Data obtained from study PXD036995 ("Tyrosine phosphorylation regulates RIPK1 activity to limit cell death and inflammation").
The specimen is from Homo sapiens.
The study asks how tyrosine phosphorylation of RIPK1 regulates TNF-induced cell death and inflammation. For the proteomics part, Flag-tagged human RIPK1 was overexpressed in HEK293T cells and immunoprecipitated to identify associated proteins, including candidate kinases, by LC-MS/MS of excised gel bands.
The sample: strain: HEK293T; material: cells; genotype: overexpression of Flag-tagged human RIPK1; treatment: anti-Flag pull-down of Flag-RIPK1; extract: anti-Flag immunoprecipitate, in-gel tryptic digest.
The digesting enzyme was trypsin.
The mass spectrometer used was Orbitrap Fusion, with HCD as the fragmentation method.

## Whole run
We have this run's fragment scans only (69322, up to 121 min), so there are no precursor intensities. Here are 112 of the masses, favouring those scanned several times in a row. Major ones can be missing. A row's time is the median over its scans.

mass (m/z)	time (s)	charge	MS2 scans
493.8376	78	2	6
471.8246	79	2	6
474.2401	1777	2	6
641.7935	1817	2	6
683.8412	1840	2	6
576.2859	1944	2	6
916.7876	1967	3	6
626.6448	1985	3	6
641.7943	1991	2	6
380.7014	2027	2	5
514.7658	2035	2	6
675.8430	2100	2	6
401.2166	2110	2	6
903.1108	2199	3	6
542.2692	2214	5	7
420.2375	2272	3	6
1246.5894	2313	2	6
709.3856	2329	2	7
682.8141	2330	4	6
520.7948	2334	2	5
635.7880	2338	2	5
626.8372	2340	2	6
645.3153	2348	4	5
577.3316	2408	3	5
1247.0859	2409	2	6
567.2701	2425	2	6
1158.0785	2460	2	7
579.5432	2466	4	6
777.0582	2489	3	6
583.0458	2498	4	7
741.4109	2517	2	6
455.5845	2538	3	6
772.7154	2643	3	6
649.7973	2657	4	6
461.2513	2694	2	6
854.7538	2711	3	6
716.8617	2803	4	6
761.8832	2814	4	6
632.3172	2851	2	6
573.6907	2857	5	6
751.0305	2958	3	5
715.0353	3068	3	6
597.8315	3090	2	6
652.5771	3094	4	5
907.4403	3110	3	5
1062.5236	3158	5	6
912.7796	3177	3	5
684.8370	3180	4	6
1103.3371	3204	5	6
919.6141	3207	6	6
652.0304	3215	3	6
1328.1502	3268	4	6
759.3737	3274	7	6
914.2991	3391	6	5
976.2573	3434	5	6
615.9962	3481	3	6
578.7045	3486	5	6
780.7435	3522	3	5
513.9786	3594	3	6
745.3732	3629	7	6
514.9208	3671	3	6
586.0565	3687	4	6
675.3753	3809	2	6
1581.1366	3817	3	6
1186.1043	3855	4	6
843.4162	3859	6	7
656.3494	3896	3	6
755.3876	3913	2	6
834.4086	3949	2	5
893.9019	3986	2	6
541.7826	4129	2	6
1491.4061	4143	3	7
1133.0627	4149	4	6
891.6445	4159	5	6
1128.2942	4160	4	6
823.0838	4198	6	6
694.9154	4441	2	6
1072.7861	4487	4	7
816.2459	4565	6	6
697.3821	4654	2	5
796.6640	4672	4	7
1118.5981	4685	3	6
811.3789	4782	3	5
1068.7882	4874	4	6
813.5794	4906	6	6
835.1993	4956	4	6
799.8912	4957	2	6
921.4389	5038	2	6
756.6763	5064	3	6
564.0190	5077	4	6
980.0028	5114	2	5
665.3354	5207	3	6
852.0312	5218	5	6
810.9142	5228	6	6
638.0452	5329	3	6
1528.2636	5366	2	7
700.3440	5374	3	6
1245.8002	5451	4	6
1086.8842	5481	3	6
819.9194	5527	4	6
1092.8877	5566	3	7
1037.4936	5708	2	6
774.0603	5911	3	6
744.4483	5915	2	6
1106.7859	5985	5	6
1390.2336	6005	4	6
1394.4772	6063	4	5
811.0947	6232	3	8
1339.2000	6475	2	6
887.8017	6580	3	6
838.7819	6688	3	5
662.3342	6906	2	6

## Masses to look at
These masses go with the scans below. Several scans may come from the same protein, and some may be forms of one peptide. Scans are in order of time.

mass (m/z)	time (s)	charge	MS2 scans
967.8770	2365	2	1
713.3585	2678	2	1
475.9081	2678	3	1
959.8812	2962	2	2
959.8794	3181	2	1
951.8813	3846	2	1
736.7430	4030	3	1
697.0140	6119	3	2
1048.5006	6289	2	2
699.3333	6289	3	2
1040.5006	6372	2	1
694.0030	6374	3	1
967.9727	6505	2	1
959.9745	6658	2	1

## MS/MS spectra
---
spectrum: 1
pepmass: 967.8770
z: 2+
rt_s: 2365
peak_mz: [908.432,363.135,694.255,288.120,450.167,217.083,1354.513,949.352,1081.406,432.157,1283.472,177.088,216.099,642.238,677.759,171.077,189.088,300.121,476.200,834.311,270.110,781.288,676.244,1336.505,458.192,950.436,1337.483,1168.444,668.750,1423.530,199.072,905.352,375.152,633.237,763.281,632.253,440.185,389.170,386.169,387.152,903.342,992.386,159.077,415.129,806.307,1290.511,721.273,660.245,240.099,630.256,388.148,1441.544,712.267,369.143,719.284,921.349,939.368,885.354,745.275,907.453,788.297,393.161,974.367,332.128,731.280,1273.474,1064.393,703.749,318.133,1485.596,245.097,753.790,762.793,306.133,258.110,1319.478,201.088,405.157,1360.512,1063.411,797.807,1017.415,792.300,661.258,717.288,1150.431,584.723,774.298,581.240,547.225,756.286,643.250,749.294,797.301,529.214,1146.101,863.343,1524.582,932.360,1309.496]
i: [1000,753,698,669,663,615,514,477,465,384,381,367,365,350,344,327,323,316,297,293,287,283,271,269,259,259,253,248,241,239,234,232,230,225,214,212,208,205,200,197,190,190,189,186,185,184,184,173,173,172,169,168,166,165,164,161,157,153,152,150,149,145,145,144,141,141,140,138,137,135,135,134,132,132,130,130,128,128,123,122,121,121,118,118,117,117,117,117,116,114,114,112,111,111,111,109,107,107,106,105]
Interpretation: SGAM[Oxidation]SPM[Oxidation]SWNSDASTSEAS (confidence 99%)
Annotation: 177.088 (y2), 306.133 (y3), 393.161 (y4), 581.240 (y6), 1485.596 (y14), 216.099 (b3), 363.135 (b4), 450.167 (b5), 547.225 (b6), 694.255 (b7), 781.288 (b8), 1081.406 (b10), 1168.444 (b11), 1283.472 (b12), 1354.513 (b13), 1441.544 (b14), 159.077 (y2-H2O), 288.120 (y3-H2O), 375.152 (y4-H2O), 476.200 (y5-H2O), 749.294 (y8-H2O), 386.169 (b5-CH4SO), 432.157 (b5-H2O), 529.214 (b6-H2O), 630.256 (b7-CH4SO), 676.244 (b7-H2O), 717.288 (b8-CH4SO), 763.281 (b8-H2O), 949.352 (b9-H2O), 1017.415 (b10-CH4SO), 1063.411 (b10-H2O), 1064.393 (b10-NH3), 1150.431 (b11-H2O), 1290.511 (b13-CH4SO), 1336.505 (b13-H2O), 1337.483 (b13-NH3), 1423.530 (b14-H2O), 1524.582 (b15-H2O), 171.077 (internal-ST-H2O), 189.088 (internal-ST), 199.072 (internal-SE-H2O), 201.088 (internal-EA), 217.083 (internal-SE), 245.097 (internal-PM[Oxidation]), 300.121 (internal-TSE-H2O), 318.133 (internal-TSE), 332.128 (internal-M[Oxidation]SP), 388.148 (internal-NSDA), 389.170 (internal-TSEA), 632.253 (internal-PM[Oxidation]SWN), 719.284 (internal-PM[Oxidation]SWNS)

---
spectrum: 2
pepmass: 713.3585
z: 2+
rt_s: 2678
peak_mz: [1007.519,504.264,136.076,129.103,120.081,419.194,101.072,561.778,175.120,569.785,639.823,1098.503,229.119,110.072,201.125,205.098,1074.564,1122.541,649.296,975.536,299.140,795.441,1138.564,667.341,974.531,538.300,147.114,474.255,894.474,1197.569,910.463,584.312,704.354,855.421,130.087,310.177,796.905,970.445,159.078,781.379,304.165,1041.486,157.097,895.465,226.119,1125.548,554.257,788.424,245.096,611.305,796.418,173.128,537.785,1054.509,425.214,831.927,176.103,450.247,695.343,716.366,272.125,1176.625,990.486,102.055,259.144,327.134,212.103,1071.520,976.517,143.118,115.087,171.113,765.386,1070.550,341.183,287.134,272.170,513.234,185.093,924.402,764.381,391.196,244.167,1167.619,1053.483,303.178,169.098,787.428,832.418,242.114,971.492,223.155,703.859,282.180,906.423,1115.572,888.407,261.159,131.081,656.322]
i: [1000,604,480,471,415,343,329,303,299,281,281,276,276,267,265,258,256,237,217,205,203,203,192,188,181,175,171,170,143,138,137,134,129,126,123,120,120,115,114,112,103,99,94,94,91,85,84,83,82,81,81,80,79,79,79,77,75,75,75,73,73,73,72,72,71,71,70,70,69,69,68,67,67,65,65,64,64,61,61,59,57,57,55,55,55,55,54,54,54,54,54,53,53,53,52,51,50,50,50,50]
Interpretation: FGVDPDKELSYR (confidence 99%)
Annotation: 175.120 (y1), 425.214 (y3), 538.300 (y4), 667.341 (y5), 795.441 (y6), 910.463 (y7), 1007.519 (y8), 504.264 (y8 2+), 1122.541 (y9), 561.778 (y9 2+), 611.305 (y10 2+), 639.823 (y11 2+), 205.098 (b2), 304.165 (b3), 419.194 (b4), 888.407 (b8), 990.486 (y8-NH3), 391.196 (a4), 704.354 (p-H2O 2+), 272.125 (internal-GVD), 341.183 (internal-PDK), 102.055 (immonium E), 120.081 (immonium F), 136.076 (immonium Y)

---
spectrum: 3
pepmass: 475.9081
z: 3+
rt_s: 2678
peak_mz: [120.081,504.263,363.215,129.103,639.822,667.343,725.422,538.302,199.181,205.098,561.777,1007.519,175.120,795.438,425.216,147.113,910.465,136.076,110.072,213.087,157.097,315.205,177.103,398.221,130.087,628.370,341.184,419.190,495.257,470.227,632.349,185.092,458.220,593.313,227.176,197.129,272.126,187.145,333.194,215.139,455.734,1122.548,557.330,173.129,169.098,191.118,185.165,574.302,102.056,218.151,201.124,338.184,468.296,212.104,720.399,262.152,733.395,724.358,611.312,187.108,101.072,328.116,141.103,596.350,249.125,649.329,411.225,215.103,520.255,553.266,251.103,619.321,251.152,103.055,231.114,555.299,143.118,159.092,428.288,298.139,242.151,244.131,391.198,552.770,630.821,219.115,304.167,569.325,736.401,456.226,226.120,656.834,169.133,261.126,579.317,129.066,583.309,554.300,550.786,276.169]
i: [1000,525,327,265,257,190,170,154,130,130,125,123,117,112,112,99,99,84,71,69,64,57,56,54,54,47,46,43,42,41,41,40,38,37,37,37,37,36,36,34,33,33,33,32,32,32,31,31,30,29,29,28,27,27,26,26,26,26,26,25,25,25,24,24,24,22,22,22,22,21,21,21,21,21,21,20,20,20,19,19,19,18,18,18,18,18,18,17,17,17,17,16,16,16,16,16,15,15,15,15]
Same neutral mass as scan 2, in a different charge state and at about the same time. Shared peaks include that scan's y6, y7, y8, y8 2+, y9, y9 2+, y10 2+ and y11 2+.
Interpretation: FGVDPDKELSYR (confidence 99%)
Annotation: 175.120 (y1), 338.184 (y2), 425.216 (y3), 538.302 (y4), 667.343 (y5), 795.438 (y6), 398.221 (y6 2+), 910.465 (y7), 455.734 (y7 2+), 1007.519 (y8), 504.263 (y8 2+), 1122.548 (y9), 561.777 (y9 2+), 611.312 (y10 2+), 639.822 (y11 2+), 205.098 (b2), 304.167 (b3), 419.190 (b4), 649.329 (y5-H2O), 495.257 (y8-H2O 2+), 552.770 (y9-H2O 2+), 553.266 (y9-NH3 2+), 630.821 (y11-H2O 2+), 177.103 (a2), 276.169 (a3), 391.198 (a4), 470.227 (p-NH3 3+), 129.103 (internal-GV-CO), 157.097 (internal-GV), 173.129 (internal-LS-CO), 185.092 (internal-DP-CO), 187.108 (internal-VD-CO), 201.124 (internal-LS), 213.087 (internal-DP), 215.103 (internal-VD), 244.131 (internal-DK), 251.103 (internal-SY), 272.126 (internal-GVD), 328.116 (internal-DPD), 341.184 (internal-PDK), 583.309 (internal-PDKEL), 102.056 (immonium E), 120.081 (immonium F), 136.076 (immonium Y)

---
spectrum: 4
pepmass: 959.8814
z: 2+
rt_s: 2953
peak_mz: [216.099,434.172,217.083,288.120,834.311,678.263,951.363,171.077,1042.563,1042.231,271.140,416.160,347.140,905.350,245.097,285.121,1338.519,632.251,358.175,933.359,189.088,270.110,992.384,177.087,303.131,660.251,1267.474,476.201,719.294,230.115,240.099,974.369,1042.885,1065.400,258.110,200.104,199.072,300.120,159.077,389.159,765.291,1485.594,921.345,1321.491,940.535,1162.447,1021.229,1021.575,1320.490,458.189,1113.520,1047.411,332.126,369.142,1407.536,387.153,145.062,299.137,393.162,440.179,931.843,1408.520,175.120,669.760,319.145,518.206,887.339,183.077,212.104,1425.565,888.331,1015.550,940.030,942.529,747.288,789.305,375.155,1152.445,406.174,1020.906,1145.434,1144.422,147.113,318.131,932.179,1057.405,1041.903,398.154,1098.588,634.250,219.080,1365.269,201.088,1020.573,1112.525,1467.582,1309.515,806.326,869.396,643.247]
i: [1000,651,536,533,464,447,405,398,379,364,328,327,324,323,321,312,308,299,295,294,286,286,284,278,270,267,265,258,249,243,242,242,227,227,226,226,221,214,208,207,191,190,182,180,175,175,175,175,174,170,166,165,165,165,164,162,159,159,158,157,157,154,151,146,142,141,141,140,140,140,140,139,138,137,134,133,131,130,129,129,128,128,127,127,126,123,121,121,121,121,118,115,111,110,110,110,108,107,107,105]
Relative to scan 1, the neutral mass is about 15.99 Da lighter. Recurring here: that scan's b3, y2, y4 and y14. Shifted by that mass: that scan's b4 to 347.140, b5 to 434.172, b7 to 678.263, b8 to 765.291, b10 to 1065.400.
Interpretation: SGAMSPM[Oxidation]SWNSDASTSEAS (confidence 99%)
Annotation: 177.087 (y2), 393.162 (y4), 1485.594 (y14), 145.062 (b2), 216.099 (b3), 347.140 (b4), 434.172 (b5), 678.263 (b7), 765.291 (b8), 951.363 (b9), 1065.400 (b10), 1152.445 (b11), 1267.474 (b12), 1338.519 (b13), 1425.565 (b14), 159.077 (y2-H2O), 288.120 (y3-H2O), 375.155 (y4-H2O), 476.201 (y5-H2O), 1467.582 (y14-H2O), 416.160 (b5-H2O), 660.251 (b7-H2O), 747.288 (b8-H2O), 933.359 (b9-H2O), 1047.411 (b10-H2O), 1320.490 (b13-H2O), 1321.491 (b13-NH3), 1407.536 (b14-H2O), 1408.520 (b14-NH3), 319.145 (a4), 406.174 (a5), 300.120 (internal-TSE-H2O), 318.131 (internal-TSE), 332.126 (internal-SPM[Oxidation]), 518.206 (internal-PM[Oxidation]SW), 632.251 (internal-PM[Oxidation]SWN)

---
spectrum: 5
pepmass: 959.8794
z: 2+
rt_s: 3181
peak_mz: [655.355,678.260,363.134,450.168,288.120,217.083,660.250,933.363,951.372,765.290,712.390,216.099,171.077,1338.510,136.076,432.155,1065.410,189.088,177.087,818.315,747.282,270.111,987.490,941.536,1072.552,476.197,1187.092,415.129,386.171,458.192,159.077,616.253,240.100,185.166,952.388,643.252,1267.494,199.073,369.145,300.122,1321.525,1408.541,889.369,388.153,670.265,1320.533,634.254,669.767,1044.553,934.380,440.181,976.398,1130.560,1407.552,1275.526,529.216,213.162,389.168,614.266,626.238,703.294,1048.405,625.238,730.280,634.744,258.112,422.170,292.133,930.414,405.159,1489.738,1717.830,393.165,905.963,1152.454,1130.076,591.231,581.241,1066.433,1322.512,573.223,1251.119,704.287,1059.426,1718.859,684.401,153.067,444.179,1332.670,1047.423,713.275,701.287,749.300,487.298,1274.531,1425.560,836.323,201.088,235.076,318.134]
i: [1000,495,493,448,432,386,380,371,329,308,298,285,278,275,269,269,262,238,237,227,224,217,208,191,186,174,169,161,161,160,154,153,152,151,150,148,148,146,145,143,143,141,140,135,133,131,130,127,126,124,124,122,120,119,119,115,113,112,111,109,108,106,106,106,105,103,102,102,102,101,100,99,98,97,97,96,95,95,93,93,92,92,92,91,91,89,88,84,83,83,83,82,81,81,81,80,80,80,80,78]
Same precursor as scan 4, but 4 min later. A modification may sit on another residue here, which would move the fragments between the two sites. Shared peaks include scan 4's b9, b10, b11, b12, b13, b14, y2 and y4.
Interpretation: SGAM[Oxidation]SPMSWNSDASTSEAS (confidence 99%)
Annotation: 177.087 (y2), 393.165 (y4), 581.241 (y6), 216.099 (b3), 363.134 (b4), 450.168 (b5), 678.260 (b7), 765.290 (b8), 951.372 (b9), 1065.410 (b10), 1152.454 (b11), 1267.494 (b12), 1338.510 (b13), 1425.560 (b14), 159.077 (y2-H2O), 288.120 (y3-H2O), 476.197 (y5-H2O), 749.300 (y8-H2O), 836.323 (y9-H2O), 386.171 (b5-CH4SO), 432.155 (b5-H2O), 529.216 (b6-H2O), 614.266 (b7-CH4SO), 660.250 (b7-H2O), 747.282 (b8-H2O), 933.363 (b9-H2O), 1047.423 (b10-H2O), 1048.405 (b10-NH3), 1407.552 (b14-H2O), 1408.541 (b14-NH3), 422.170 (a5), 389.168 (internal-TSEA), 405.159 (internal-MSW), 616.253 (internal-PMSWN), 703.294 (internal-PMSWNS)

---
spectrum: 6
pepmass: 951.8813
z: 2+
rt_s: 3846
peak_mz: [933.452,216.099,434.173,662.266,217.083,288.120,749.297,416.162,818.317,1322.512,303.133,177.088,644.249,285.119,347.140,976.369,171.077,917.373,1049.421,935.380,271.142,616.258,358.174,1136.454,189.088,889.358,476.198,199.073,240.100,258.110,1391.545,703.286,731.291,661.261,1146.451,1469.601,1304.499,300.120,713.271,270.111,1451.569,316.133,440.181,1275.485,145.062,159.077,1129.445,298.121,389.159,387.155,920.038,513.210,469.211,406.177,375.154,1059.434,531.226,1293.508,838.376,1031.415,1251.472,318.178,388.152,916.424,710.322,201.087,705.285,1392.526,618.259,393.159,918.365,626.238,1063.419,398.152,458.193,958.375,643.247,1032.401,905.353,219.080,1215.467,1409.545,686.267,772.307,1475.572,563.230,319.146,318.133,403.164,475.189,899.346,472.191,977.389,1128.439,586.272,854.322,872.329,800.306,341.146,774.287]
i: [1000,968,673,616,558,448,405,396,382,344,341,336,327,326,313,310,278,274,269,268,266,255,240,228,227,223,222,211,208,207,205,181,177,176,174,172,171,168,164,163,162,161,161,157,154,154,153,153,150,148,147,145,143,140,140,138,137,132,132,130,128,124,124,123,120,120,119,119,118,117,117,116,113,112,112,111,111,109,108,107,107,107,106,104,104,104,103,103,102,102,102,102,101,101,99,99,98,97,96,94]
Against scan 5, this peptide measures about 16.00 Da lighter. The peaks in common include scan 5's b3, y2 and y4. Shifted by that mass: that scan's b4 to 347.140, b5 to 434.173, b7 to 662.266, b8 to 749.297, b9 to 935.380.
Interpretation: SGAMSPMSWNSDASTSEAS (confidence 99%)
Annotation: 177.088 (y2), 393.159 (y4), 1469.601 (y14), 145.062 (b2), 216.099 (b3), 347.140 (b4), 434.173 (b5), 531.226 (b6), 662.266 (b7), 749.297 (b8), 935.380 (b9), 1049.421 (b10), 1136.454 (b11), 1251.472 (b12), 1322.512 (b13), 1409.545 (b14), 159.077 (y2-H2O), 288.120 (y3-H2O), 375.154 (y4-H2O), 476.198 (y5-H2O), 563.230 (y6-H2O), 1451.569 (y14-H2O), 416.162 (b5-H2O), 513.210 (b6-H2O), 644.249 (b7-H2O), 731.291 (b8-H2O), 917.373 (b9-H2O), 1031.415 (b10-H2O), 1032.401 (b10-NH3), 1304.499 (b13-H2O), 1391.545 (b14-H2O), 1392.526 (b14-NH3), 319.146 (a4), 406.177 (a5), 171.077 (internal-ST-H2O), 189.088 (internal-ST), 199.073 (internal-SE-H2O), 201.087 (internal-EA), 217.083 (internal-SE), 219.080 (internal-MS), 298.121 (internal-MSP-H2O), 300.120 (internal-TSE-H2O), 316.133 (internal-MSP), 318.133 (internal-TSE), 403.164 (internal-SPMS), 616.258 (internal-PMSWN), 703.286 (internal-PMSWNS)

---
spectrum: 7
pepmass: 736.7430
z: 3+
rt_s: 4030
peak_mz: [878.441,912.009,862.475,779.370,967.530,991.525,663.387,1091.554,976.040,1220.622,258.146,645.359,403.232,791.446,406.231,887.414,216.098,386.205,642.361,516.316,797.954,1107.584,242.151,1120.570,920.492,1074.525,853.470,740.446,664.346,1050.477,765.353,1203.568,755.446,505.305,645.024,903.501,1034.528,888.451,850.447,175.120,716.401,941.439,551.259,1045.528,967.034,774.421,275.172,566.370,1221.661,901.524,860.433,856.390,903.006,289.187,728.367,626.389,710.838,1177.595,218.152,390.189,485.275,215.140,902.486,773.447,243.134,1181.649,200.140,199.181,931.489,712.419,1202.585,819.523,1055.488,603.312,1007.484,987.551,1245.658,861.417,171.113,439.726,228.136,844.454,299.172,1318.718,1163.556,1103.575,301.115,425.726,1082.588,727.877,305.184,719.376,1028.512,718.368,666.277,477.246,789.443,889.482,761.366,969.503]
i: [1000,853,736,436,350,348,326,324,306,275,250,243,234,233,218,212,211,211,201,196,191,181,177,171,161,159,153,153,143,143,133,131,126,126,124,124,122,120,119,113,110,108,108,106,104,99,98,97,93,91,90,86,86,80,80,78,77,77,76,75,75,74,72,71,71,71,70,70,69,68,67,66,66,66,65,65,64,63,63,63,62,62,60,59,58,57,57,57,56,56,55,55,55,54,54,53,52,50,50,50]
Interpretation: SGLQVEDLDRLNIIHVTGTK (confidence 99%)
Annotation: 305.184 (y3), 406.231 (y4), 505.305 (y5), 642.361 (y6), 755.446 (y7), 626.389 (y11 2+), 740.446 (y13 2+), 797.954 (y14 2+), 862.475 (y15 2+), 912.009 (y16 2+), 976.040 (y17 2+), 258.146 (b3), 386.205 (b4), 485.275 (b5), 789.443 (y14-NH3 2+), 853.470 (y15-H2O 2+), 903.006 (y16-H2O 2+), 903.501 (y16-NH3 2+), 967.034 (y17-H2O 2+), 967.530 (y17-NH3 2+), 299.172 (internal-GLQ)
Likely co-fragmented peptide: LGEHNIDVLEGNEQFINAAK, 3+, precursor 737.71. Ions: 171.113 (b2), 218.152 (y2), 289.187 (y3), 403.232 (y4), 516.316 (y5), 551.259 (b5), 663.387 (y6), 664.346 (b6), 779.370 (b7), 791.446 (y7), 878.441 (b8), 920.492 (y8), 991.525 (b9), 1034.528 (y9), 1091.554 (y10), 1120.570 (b10), 1177.595 (b11)

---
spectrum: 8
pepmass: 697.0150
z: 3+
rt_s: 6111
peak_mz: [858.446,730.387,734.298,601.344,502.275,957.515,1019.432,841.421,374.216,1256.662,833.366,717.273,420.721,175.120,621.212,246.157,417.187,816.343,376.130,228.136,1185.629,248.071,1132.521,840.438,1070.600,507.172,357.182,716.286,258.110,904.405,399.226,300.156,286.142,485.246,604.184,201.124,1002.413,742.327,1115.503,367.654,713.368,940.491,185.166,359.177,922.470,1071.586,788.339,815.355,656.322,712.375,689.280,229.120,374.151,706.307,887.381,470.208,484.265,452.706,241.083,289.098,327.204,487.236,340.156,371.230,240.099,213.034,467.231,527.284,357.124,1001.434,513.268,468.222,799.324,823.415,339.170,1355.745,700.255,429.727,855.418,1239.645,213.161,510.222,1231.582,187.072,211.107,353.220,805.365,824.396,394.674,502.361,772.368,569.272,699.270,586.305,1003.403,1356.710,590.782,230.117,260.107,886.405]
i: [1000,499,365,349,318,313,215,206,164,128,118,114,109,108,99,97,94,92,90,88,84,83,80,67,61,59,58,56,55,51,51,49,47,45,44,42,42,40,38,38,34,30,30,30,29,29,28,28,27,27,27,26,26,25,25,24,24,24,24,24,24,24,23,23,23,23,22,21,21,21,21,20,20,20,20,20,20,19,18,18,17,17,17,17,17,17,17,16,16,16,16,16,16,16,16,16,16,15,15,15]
Interpretation: SC[Carbamidomethyl]QMNLVADLVQEVQQAR (confidence 99%)
Annotation: 175.120 (y1), 246.157 (y2), 374.216 (y3), 502.275 (y4), 601.344 (y5), 730.387 (y6), 858.446 (y7), 429.727 (y7 2+), 957.515 (y8), 1070.600 (y9), 1185.629 (y10), 1256.662 (y11), 1355.745 (y12), 248.071 (b2), 376.130 (b3), 507.172 (b4), 621.212 (b5), 734.298 (b6), 833.366 (b7), 904.405 (b8), 1019.432 (b9), 1132.521 (b10), 1231.582 (b11), 484.265 (y4-H2O), 485.246 (y4-NH3), 712.375 (y6-H2O), 840.438 (y7-H2O), 841.421 (y7-NH3), 420.721 (y7-H2O 2+), 940.491 (y8-NH3), 1239.645 (y11-NH3), 604.184 (b5-NH3), 716.286 (b6-H2O), 717.273 (b6-NH3), 815.355 (b7-H2O), 816.343 (b7-NH3), 887.381 (b8-NH3), 1002.413 (b9-NH3), 706.307 (a6), 185.166 (internal-LV-CO), 187.072 (internal-AD), 201.124 (internal-DL-CO), 213.161 (internal-LV), 228.136 (internal-NL), 229.120 (internal-DL), 230.117 (internal-QE-CO), 240.099 (internal-QE-H2O), 258.110 (internal-QE), 260.107 (internal-QM), 286.142 (internal-VAD), 289.098 (internal-C[Carbamidomethyl]Q), 300.156 (internal-ADL), 327.204 (internal-NLV), 359.177 (internal-MNL), 374.151 (internal-QMN), 399.226 (internal-LVAD), 487.236 (internal-QMNL)

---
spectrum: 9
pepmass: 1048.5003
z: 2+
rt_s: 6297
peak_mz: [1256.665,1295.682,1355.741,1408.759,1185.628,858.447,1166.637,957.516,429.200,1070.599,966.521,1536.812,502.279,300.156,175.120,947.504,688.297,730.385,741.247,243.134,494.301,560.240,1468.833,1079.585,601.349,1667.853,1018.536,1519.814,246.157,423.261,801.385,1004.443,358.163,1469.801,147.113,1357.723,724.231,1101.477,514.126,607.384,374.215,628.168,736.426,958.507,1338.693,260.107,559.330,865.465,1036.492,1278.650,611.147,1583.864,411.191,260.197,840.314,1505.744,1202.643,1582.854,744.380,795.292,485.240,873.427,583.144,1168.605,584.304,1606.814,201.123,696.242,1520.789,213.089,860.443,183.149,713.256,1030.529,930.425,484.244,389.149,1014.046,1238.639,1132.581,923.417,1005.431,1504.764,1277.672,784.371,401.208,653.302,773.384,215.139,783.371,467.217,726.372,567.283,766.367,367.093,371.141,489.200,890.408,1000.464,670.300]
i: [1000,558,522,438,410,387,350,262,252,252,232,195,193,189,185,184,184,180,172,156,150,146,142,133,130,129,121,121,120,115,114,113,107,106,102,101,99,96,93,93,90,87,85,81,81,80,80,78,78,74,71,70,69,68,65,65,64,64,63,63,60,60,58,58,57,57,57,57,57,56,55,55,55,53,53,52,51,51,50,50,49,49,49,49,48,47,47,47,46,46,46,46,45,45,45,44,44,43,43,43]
Relative to scan 8, the neutral mass is about 6.96 Da heavier. The peaks in common include that scan's y5, y6, y7, y8, y9, y10, y11 and y12. Shifted by that mass: that scan's b4 to 514.126, b5 to 628.168, b6 to 741.247, b7 to 840.314.
Interpretation: SC[Trioxidation]QM[Oxidation]NLVADLVQEVQQAR (confidence 85%)
Annotation: 175.120 (y1), 246.157 (y2), 374.215 (y3), 502.279 (y4), 601.349 (y5), 730.385 (y6), 858.447 (y7), 957.516 (y8), 1070.599 (y9), 1185.628 (y10), 1256.665 (y11), 1355.741 (y12), 1468.833 (y13), 1582.854 (y14), 865.465 (y15 2+), 367.093 (b3), 514.126 (b4), 628.168 (b5), 741.247 (b6), 840.314 (b7), 485.240 (y4-NH3), 584.304 (y5-NH3), 1168.605 (y10-NH3), 1238.639 (y11-H2O), 1338.693 (y12-NH3), 611.147 (b5-NH3), 724.231 (b6-NH3), 300.156 (internal-ADL), 1583.864 (y14 isotope)

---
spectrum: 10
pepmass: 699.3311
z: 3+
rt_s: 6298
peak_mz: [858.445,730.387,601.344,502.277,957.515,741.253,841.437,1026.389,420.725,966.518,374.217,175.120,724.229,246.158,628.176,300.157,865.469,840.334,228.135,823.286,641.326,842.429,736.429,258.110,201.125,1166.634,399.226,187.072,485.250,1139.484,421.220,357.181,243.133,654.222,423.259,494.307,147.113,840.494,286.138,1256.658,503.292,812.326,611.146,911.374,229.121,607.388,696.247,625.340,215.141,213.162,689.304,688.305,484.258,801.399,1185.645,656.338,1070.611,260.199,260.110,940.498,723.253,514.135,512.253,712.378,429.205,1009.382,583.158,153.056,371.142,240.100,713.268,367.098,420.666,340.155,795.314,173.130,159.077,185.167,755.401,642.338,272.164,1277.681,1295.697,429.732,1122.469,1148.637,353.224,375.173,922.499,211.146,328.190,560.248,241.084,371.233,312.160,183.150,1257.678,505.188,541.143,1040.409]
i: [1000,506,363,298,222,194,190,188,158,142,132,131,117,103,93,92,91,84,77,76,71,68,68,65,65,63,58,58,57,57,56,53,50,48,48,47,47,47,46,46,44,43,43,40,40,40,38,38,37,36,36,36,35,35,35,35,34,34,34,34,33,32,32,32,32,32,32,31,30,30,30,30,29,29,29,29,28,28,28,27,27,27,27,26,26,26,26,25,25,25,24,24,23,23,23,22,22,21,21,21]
Same neutral mass as scan 9, in a different charge state and at about the same time. The peaks in common include that scan's y5, y6, y7, y8, y9, y10, y11 and y15 2+.
Interpretation: SC[Trioxidation]QM[Oxidation]NLVADLVQEVQQAR (confidence 85%)
Annotation: 175.120 (y1), 246.158 (y2), 374.217 (y3), 502.277 (y4), 601.344 (y5), 730.387 (y6), 858.445 (y7), 429.732 (y7 2+), 957.515 (y8), 1070.611 (y9), 1185.645 (y10), 1256.658 (y11), 865.469 (y15 2+), 367.098 (b3), 514.135 (b4), 628.176 (b5), 741.253 (b6), 840.334 (b7), 911.374 (b8), 1026.389 (b9), 1139.484 (b10), 485.250 (y4-NH3), 243.133 (y4-NH3 2+), 712.378 (y6-H2O), 357.181 (y6-NH3 2+), 841.437 (y7-NH3), 420.725 (y7-H2O 2+), 421.220 (y7-NH3 2+), 940.498 (y8-NH3), 611.146 (b5-NH3), 723.253 (b6-H2O), 724.229 (b6-NH3), 823.286 (b7-NH3), 1009.382 (b9-NH3), 1122.469 (b10-NH3), 713.268 (a6), 159.077 (internal-AD-CO), 185.167 (internal-LV-CO), 187.072 (internal-AD), 201.125 (internal-DL-CO), 213.162 (internal-LV), 228.135 (internal-NL), 229.121 (internal-DL), 240.100 (internal-QE-H2O), 258.110 (internal-QE), 300.157 (internal-ADL), 328.190 (internal-DLV), 375.173 (internal-M[Oxidation]NL), 399.226 (internal-LVAD), 541.143 (internal-C[Trioxidation]QM[Oxidation]N)

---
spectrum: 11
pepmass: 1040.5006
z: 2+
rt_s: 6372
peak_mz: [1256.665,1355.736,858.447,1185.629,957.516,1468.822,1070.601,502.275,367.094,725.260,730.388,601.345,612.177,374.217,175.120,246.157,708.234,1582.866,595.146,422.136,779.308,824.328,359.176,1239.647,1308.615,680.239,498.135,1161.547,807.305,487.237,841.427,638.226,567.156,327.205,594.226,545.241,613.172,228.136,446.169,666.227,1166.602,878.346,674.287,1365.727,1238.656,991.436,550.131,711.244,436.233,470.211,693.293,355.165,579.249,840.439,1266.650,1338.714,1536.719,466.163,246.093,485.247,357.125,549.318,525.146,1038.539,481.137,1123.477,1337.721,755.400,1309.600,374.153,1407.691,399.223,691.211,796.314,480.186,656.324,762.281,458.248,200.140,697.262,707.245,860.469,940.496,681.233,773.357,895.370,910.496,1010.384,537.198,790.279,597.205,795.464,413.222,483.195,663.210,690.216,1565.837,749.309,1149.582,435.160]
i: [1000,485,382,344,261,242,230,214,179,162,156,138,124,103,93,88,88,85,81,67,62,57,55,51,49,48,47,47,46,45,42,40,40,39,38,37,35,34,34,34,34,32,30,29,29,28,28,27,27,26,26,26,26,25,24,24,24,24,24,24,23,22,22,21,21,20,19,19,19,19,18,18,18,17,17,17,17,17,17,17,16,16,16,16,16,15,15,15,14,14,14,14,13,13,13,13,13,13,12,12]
Compared with scan 8, this peptide measures about 9.04 Da lighter. Shared peaks include scan 8's y5, y6, y7, y8, y9, y10, y11 and y12. Moved by the same mass: scan 8's b3 to 367.094, b4 to 498.135, b5 to 612.177, b6 to 725.260, b7 to 824.328.
Interpretation: SC[Trioxidation]QMNLVADLVQEVQQAR (confidence 85%)
Annotation: 175.120 (y1), 246.157 (y2), 374.217 (y3), 502.275 (y4), 601.345 (y5), 730.388 (y6), 858.447 (y7), 957.516 (y8), 1070.601 (y9), 1185.629 (y10), 1256.665 (y11), 1355.736 (y12), 1468.822 (y13), 1582.866 (y14), 367.094 (b3), 498.135 (b4), 612.177 (b5), 725.260 (b6), 824.328 (b7), 895.370 (b8), 1123.477 (b10), 485.247 (y4-NH3), 840.439 (y7-H2O), 841.427 (y7-NH3), 940.496 (y8-NH3), 1238.656 (y11-H2O), 1239.647 (y11-NH3), 1337.721 (y12-H2O), 1338.714 (y12-NH3), 1565.837 (y14-NH3), 595.146 (b5-NH3), 708.234 (b6-NH3), 807.305 (b7-NH3), 878.346 (b8-NH3), 200.140 (internal-NL-CO), 228.136 (internal-NL), 246.093 (internal-MN), 327.205 (internal-NLV), 359.176 (internal-MNL), 374.153 (internal-QMN), 399.223 (internal-LVAD), 458.248 (internal-MNLV), 487.237 (internal-QMNL), 525.146 (internal-C[Trioxidation]QMN)

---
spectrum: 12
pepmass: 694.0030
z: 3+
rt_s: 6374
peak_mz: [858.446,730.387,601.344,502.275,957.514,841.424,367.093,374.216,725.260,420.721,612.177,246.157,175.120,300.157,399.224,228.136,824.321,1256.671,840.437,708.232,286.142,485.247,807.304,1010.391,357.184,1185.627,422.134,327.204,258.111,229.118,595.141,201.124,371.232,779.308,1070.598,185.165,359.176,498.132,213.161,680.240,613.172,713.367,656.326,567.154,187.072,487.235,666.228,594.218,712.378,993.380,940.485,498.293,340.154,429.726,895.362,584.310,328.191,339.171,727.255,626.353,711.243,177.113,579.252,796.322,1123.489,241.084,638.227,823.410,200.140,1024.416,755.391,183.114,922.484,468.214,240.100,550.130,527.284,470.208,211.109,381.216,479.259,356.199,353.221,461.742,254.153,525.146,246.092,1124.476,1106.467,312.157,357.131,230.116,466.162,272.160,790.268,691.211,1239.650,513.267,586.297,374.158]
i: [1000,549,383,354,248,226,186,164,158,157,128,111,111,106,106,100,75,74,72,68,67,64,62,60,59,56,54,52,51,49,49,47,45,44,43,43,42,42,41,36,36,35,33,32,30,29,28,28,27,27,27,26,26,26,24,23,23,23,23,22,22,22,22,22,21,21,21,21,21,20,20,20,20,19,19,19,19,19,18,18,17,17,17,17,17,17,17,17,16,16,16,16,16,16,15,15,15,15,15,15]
Same neutral mass as scan 11, at another charge and at about the same time. Shared peaks include scan 11's y4, y5, y6, y7, y8, y9, y10 and y11.
Interpretation: SC[Trioxidation]QMNLVADLVQEVQQAR (confidence 85%)
Annotation: 175.120 (y1), 246.157 (y2), 374.216 (y3), 502.275 (y4), 601.344 (y5), 730.387 (y6), 858.446 (y7), 429.726 (y7 2+), 957.514 (y8), 479.259 (y8 2+), 1070.598 (y9), 1185.627 (y10), 1256.671 (y11), 367.093 (b3), 498.132 (b4), 612.177 (b5), 725.260 (b6), 895.362 (b8), 1010.391 (b9), 1123.489 (b10), 485.247 (y4-NH3), 712.378 (y6-H2O), 713.367 (y6-NH3), 840.437 (y7-H2O), 841.424 (y7-NH3), 420.721 (y7-H2O 2+), 940.485 (y8-NH3), 708.232 (b6-NH3), 807.304 (b7-NH3), 185.165 (internal-LV-CO), 187.072 (internal-AD), 200.140 (internal-NL-CO), 201.124 (internal-DL-CO), 213.161 (internal-LV), 228.136 (internal-NL), 229.118 (internal-DL), 230.116 (internal-QE-CO), 240.100 (internal-QE-H2O), 246.092 (internal-MN), 258.111 (internal-QE), 286.142 (internal-VAD), 300.157 (internal-ADL), 327.204 (internal-NLV), 359.176 (internal-MNL), 399.224 (internal-LVAD), 487.235 (internal-QMNL), 525.146 (internal-C[Trioxidation]QMN)

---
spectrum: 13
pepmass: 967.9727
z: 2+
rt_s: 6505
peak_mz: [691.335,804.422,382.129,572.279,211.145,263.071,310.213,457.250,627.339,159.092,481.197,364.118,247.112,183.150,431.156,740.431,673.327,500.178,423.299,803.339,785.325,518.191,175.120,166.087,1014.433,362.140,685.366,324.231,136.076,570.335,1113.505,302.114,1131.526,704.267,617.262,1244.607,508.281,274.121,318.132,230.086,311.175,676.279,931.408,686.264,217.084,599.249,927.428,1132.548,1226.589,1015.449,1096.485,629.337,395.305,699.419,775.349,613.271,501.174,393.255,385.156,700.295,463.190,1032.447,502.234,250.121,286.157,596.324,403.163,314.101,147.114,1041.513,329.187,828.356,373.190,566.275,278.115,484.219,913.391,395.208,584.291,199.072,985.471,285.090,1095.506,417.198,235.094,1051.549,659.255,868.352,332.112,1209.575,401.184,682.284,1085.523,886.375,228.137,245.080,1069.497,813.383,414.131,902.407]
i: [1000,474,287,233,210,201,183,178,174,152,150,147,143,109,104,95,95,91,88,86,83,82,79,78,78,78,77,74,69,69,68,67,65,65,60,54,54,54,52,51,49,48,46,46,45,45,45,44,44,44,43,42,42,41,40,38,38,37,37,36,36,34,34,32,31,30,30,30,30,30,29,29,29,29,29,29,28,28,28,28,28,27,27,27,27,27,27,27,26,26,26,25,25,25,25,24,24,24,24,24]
Interpretation: WDESWVQTVLPLVM[Oxidation]DT (confidence 99%)
Annotation: 235.094 (y2), 382.129 (y3), 481.197 (y4), 691.335 (y6), 804.422 (y7), 302.114 (b2), 431.156 (b3), 518.191 (b4), 704.267 (b5), 803.339 (b6), 931.408 (b7), 1032.447 (b8), 1131.526 (b9), 1244.607 (b10), 217.084 (y2-H2O), 318.132 (y3-CH4SO), 364.118 (y3-H2O), 417.198 (y4-CH4SO), 463.190 (y4-H2O), 627.339 (y6-CH4SO), 673.327 (y6-H2O), 500.178 (b4-H2O), 686.264 (b5-H2O), 785.325 (b6-H2O), 913.391 (b7-H2O), 1014.433 (b8-H2O), 1113.505 (b9-H2O), 1226.589 (b10-H2O), 274.121 (a2), 403.163 (a3), 676.279 (a5), 775.349 (a6), 183.150 (internal-LP-CO), 211.145 (internal-LP), 228.137 (internal-VQ), 245.080 (internal-DE), 247.112 (internal-VM[Oxidation]), 263.071 (internal-M[Oxidation]D), 286.157 (internal-WV), 310.213 (internal-VLP), 314.101 (internal-DES-H2O), 324.231 (internal-LPL), 332.112 (internal-DES), 362.140 (internal-VM[Oxidation]D), 373.190 (internal-SWV), 423.299 (internal-VLPL), 457.250 (internal-PLVM[Oxidation]), 502.234 (internal-ESWV), 572.279 (internal-PLVM[Oxidation]D), 159.092 (immonium W)

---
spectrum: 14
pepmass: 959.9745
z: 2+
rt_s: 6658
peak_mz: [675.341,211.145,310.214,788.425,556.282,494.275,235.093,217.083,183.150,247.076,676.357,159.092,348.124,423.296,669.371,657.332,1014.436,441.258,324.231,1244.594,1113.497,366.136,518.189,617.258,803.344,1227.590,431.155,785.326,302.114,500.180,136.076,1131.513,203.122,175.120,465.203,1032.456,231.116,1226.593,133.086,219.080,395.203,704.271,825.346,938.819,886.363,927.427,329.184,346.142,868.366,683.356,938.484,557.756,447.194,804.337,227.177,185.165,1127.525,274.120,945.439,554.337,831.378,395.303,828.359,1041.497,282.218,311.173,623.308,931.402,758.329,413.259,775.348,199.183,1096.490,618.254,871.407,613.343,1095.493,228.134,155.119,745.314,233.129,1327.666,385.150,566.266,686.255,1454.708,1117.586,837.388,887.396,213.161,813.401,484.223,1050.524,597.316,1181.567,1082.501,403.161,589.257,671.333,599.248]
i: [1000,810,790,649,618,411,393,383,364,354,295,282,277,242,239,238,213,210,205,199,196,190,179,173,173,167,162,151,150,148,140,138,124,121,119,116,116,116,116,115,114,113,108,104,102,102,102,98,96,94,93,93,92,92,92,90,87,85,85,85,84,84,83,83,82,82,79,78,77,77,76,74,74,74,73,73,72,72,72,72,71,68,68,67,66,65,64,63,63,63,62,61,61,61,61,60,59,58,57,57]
Compared with scan 13, the neutral mass is about 16.00 Da lighter. Recurring here: scan 13's b4, b5, b6, b7, b8, b9, b10 and y2. Moved by the same mass: scan 13's y3 to 366.136, y4 to 465.203, y6 to 675.341, y7 to 788.425.
Interpretation: WDESWVQTVLPLVMDT (confidence 99%)
Annotation: 235.093 (y2), 366.136 (y3), 465.203 (y4), 675.341 (y6), 788.425 (y7), 302.114 (b2), 431.155 (b3), 518.189 (b4), 704.271 (b5), 803.344 (b6), 931.402 (b7), 1032.456 (b8), 1131.513 (b9), 1244.594 (b10), 217.083 (y2-H2O), 348.124 (y3-H2O), 447.194 (y4-H2O), 657.332 (y6-H2O), 500.180 (b4-H2O), 686.255 (b5-H2O), 785.326 (b6-H2O), 1014.436 (b8-H2O), 1113.497 (b9-H2O), 1226.593 (b10-H2O), 1227.590 (b10-NH3), 274.120 (a2), 403.161 (a3), 775.348 (a6), 310.214 (internal-VLP), 311.173 (internal-VQT-H2O), 324.231 (internal-LPL), 329.184 (internal-VQT), 346.142 (internal-VMD), 423.296 (internal-VLPL), 441.258 (internal-PLVM), 556.282 (internal-PLVMD), 159.092 (immonium W)

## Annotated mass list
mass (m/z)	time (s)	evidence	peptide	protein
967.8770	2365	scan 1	SGAM[Oxidation]SPM[Oxidation]SWNSDASTSEAS	FADD
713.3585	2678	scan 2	FGVDPDKELSYR	CCNT1
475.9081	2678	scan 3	FGVDPDKELSYR	CCNT1
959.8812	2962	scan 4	SGAMSPM[Oxidation]SWNSDASTSEAS	FADD
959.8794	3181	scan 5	SGAM[Oxidation]SPMSWNSDASTSEAS	FADD
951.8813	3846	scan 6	SGAMSPMSWNSDASTSEAS	FADD
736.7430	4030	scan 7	SGLQVEDLDRLNIIHVTGTK	FPGS
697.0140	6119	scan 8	SC[Carbamidomethyl]QMNLVADLVQEVQQAR	FADD
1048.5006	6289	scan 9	SC[Trioxidation]QM[Oxidation]NLVADLVQEVQQAR	FADD
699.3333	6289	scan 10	SC[Trioxidation]QM[Oxidation]NLVADLVQEVQQAR	FADD
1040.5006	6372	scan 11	SC[Trioxidation]QMNLVADLVQEVQQAR	FADD
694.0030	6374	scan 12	SC[Trioxidation]QMNLVADLVQEVQQAR	FADD
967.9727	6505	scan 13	WDESWVQTVLPLVM[Oxidation]DT	ALG1
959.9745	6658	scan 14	WDESWVQTVLPLVMDT	ALG1

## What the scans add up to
- Scans 1, 4, 5, 6, 8, 9, 10, 11 and 12: 2 peptides of FAS-associated death domain protein (FADD, Q13158). These scans cover residues 167-184 and 190-208 of its 208 residues.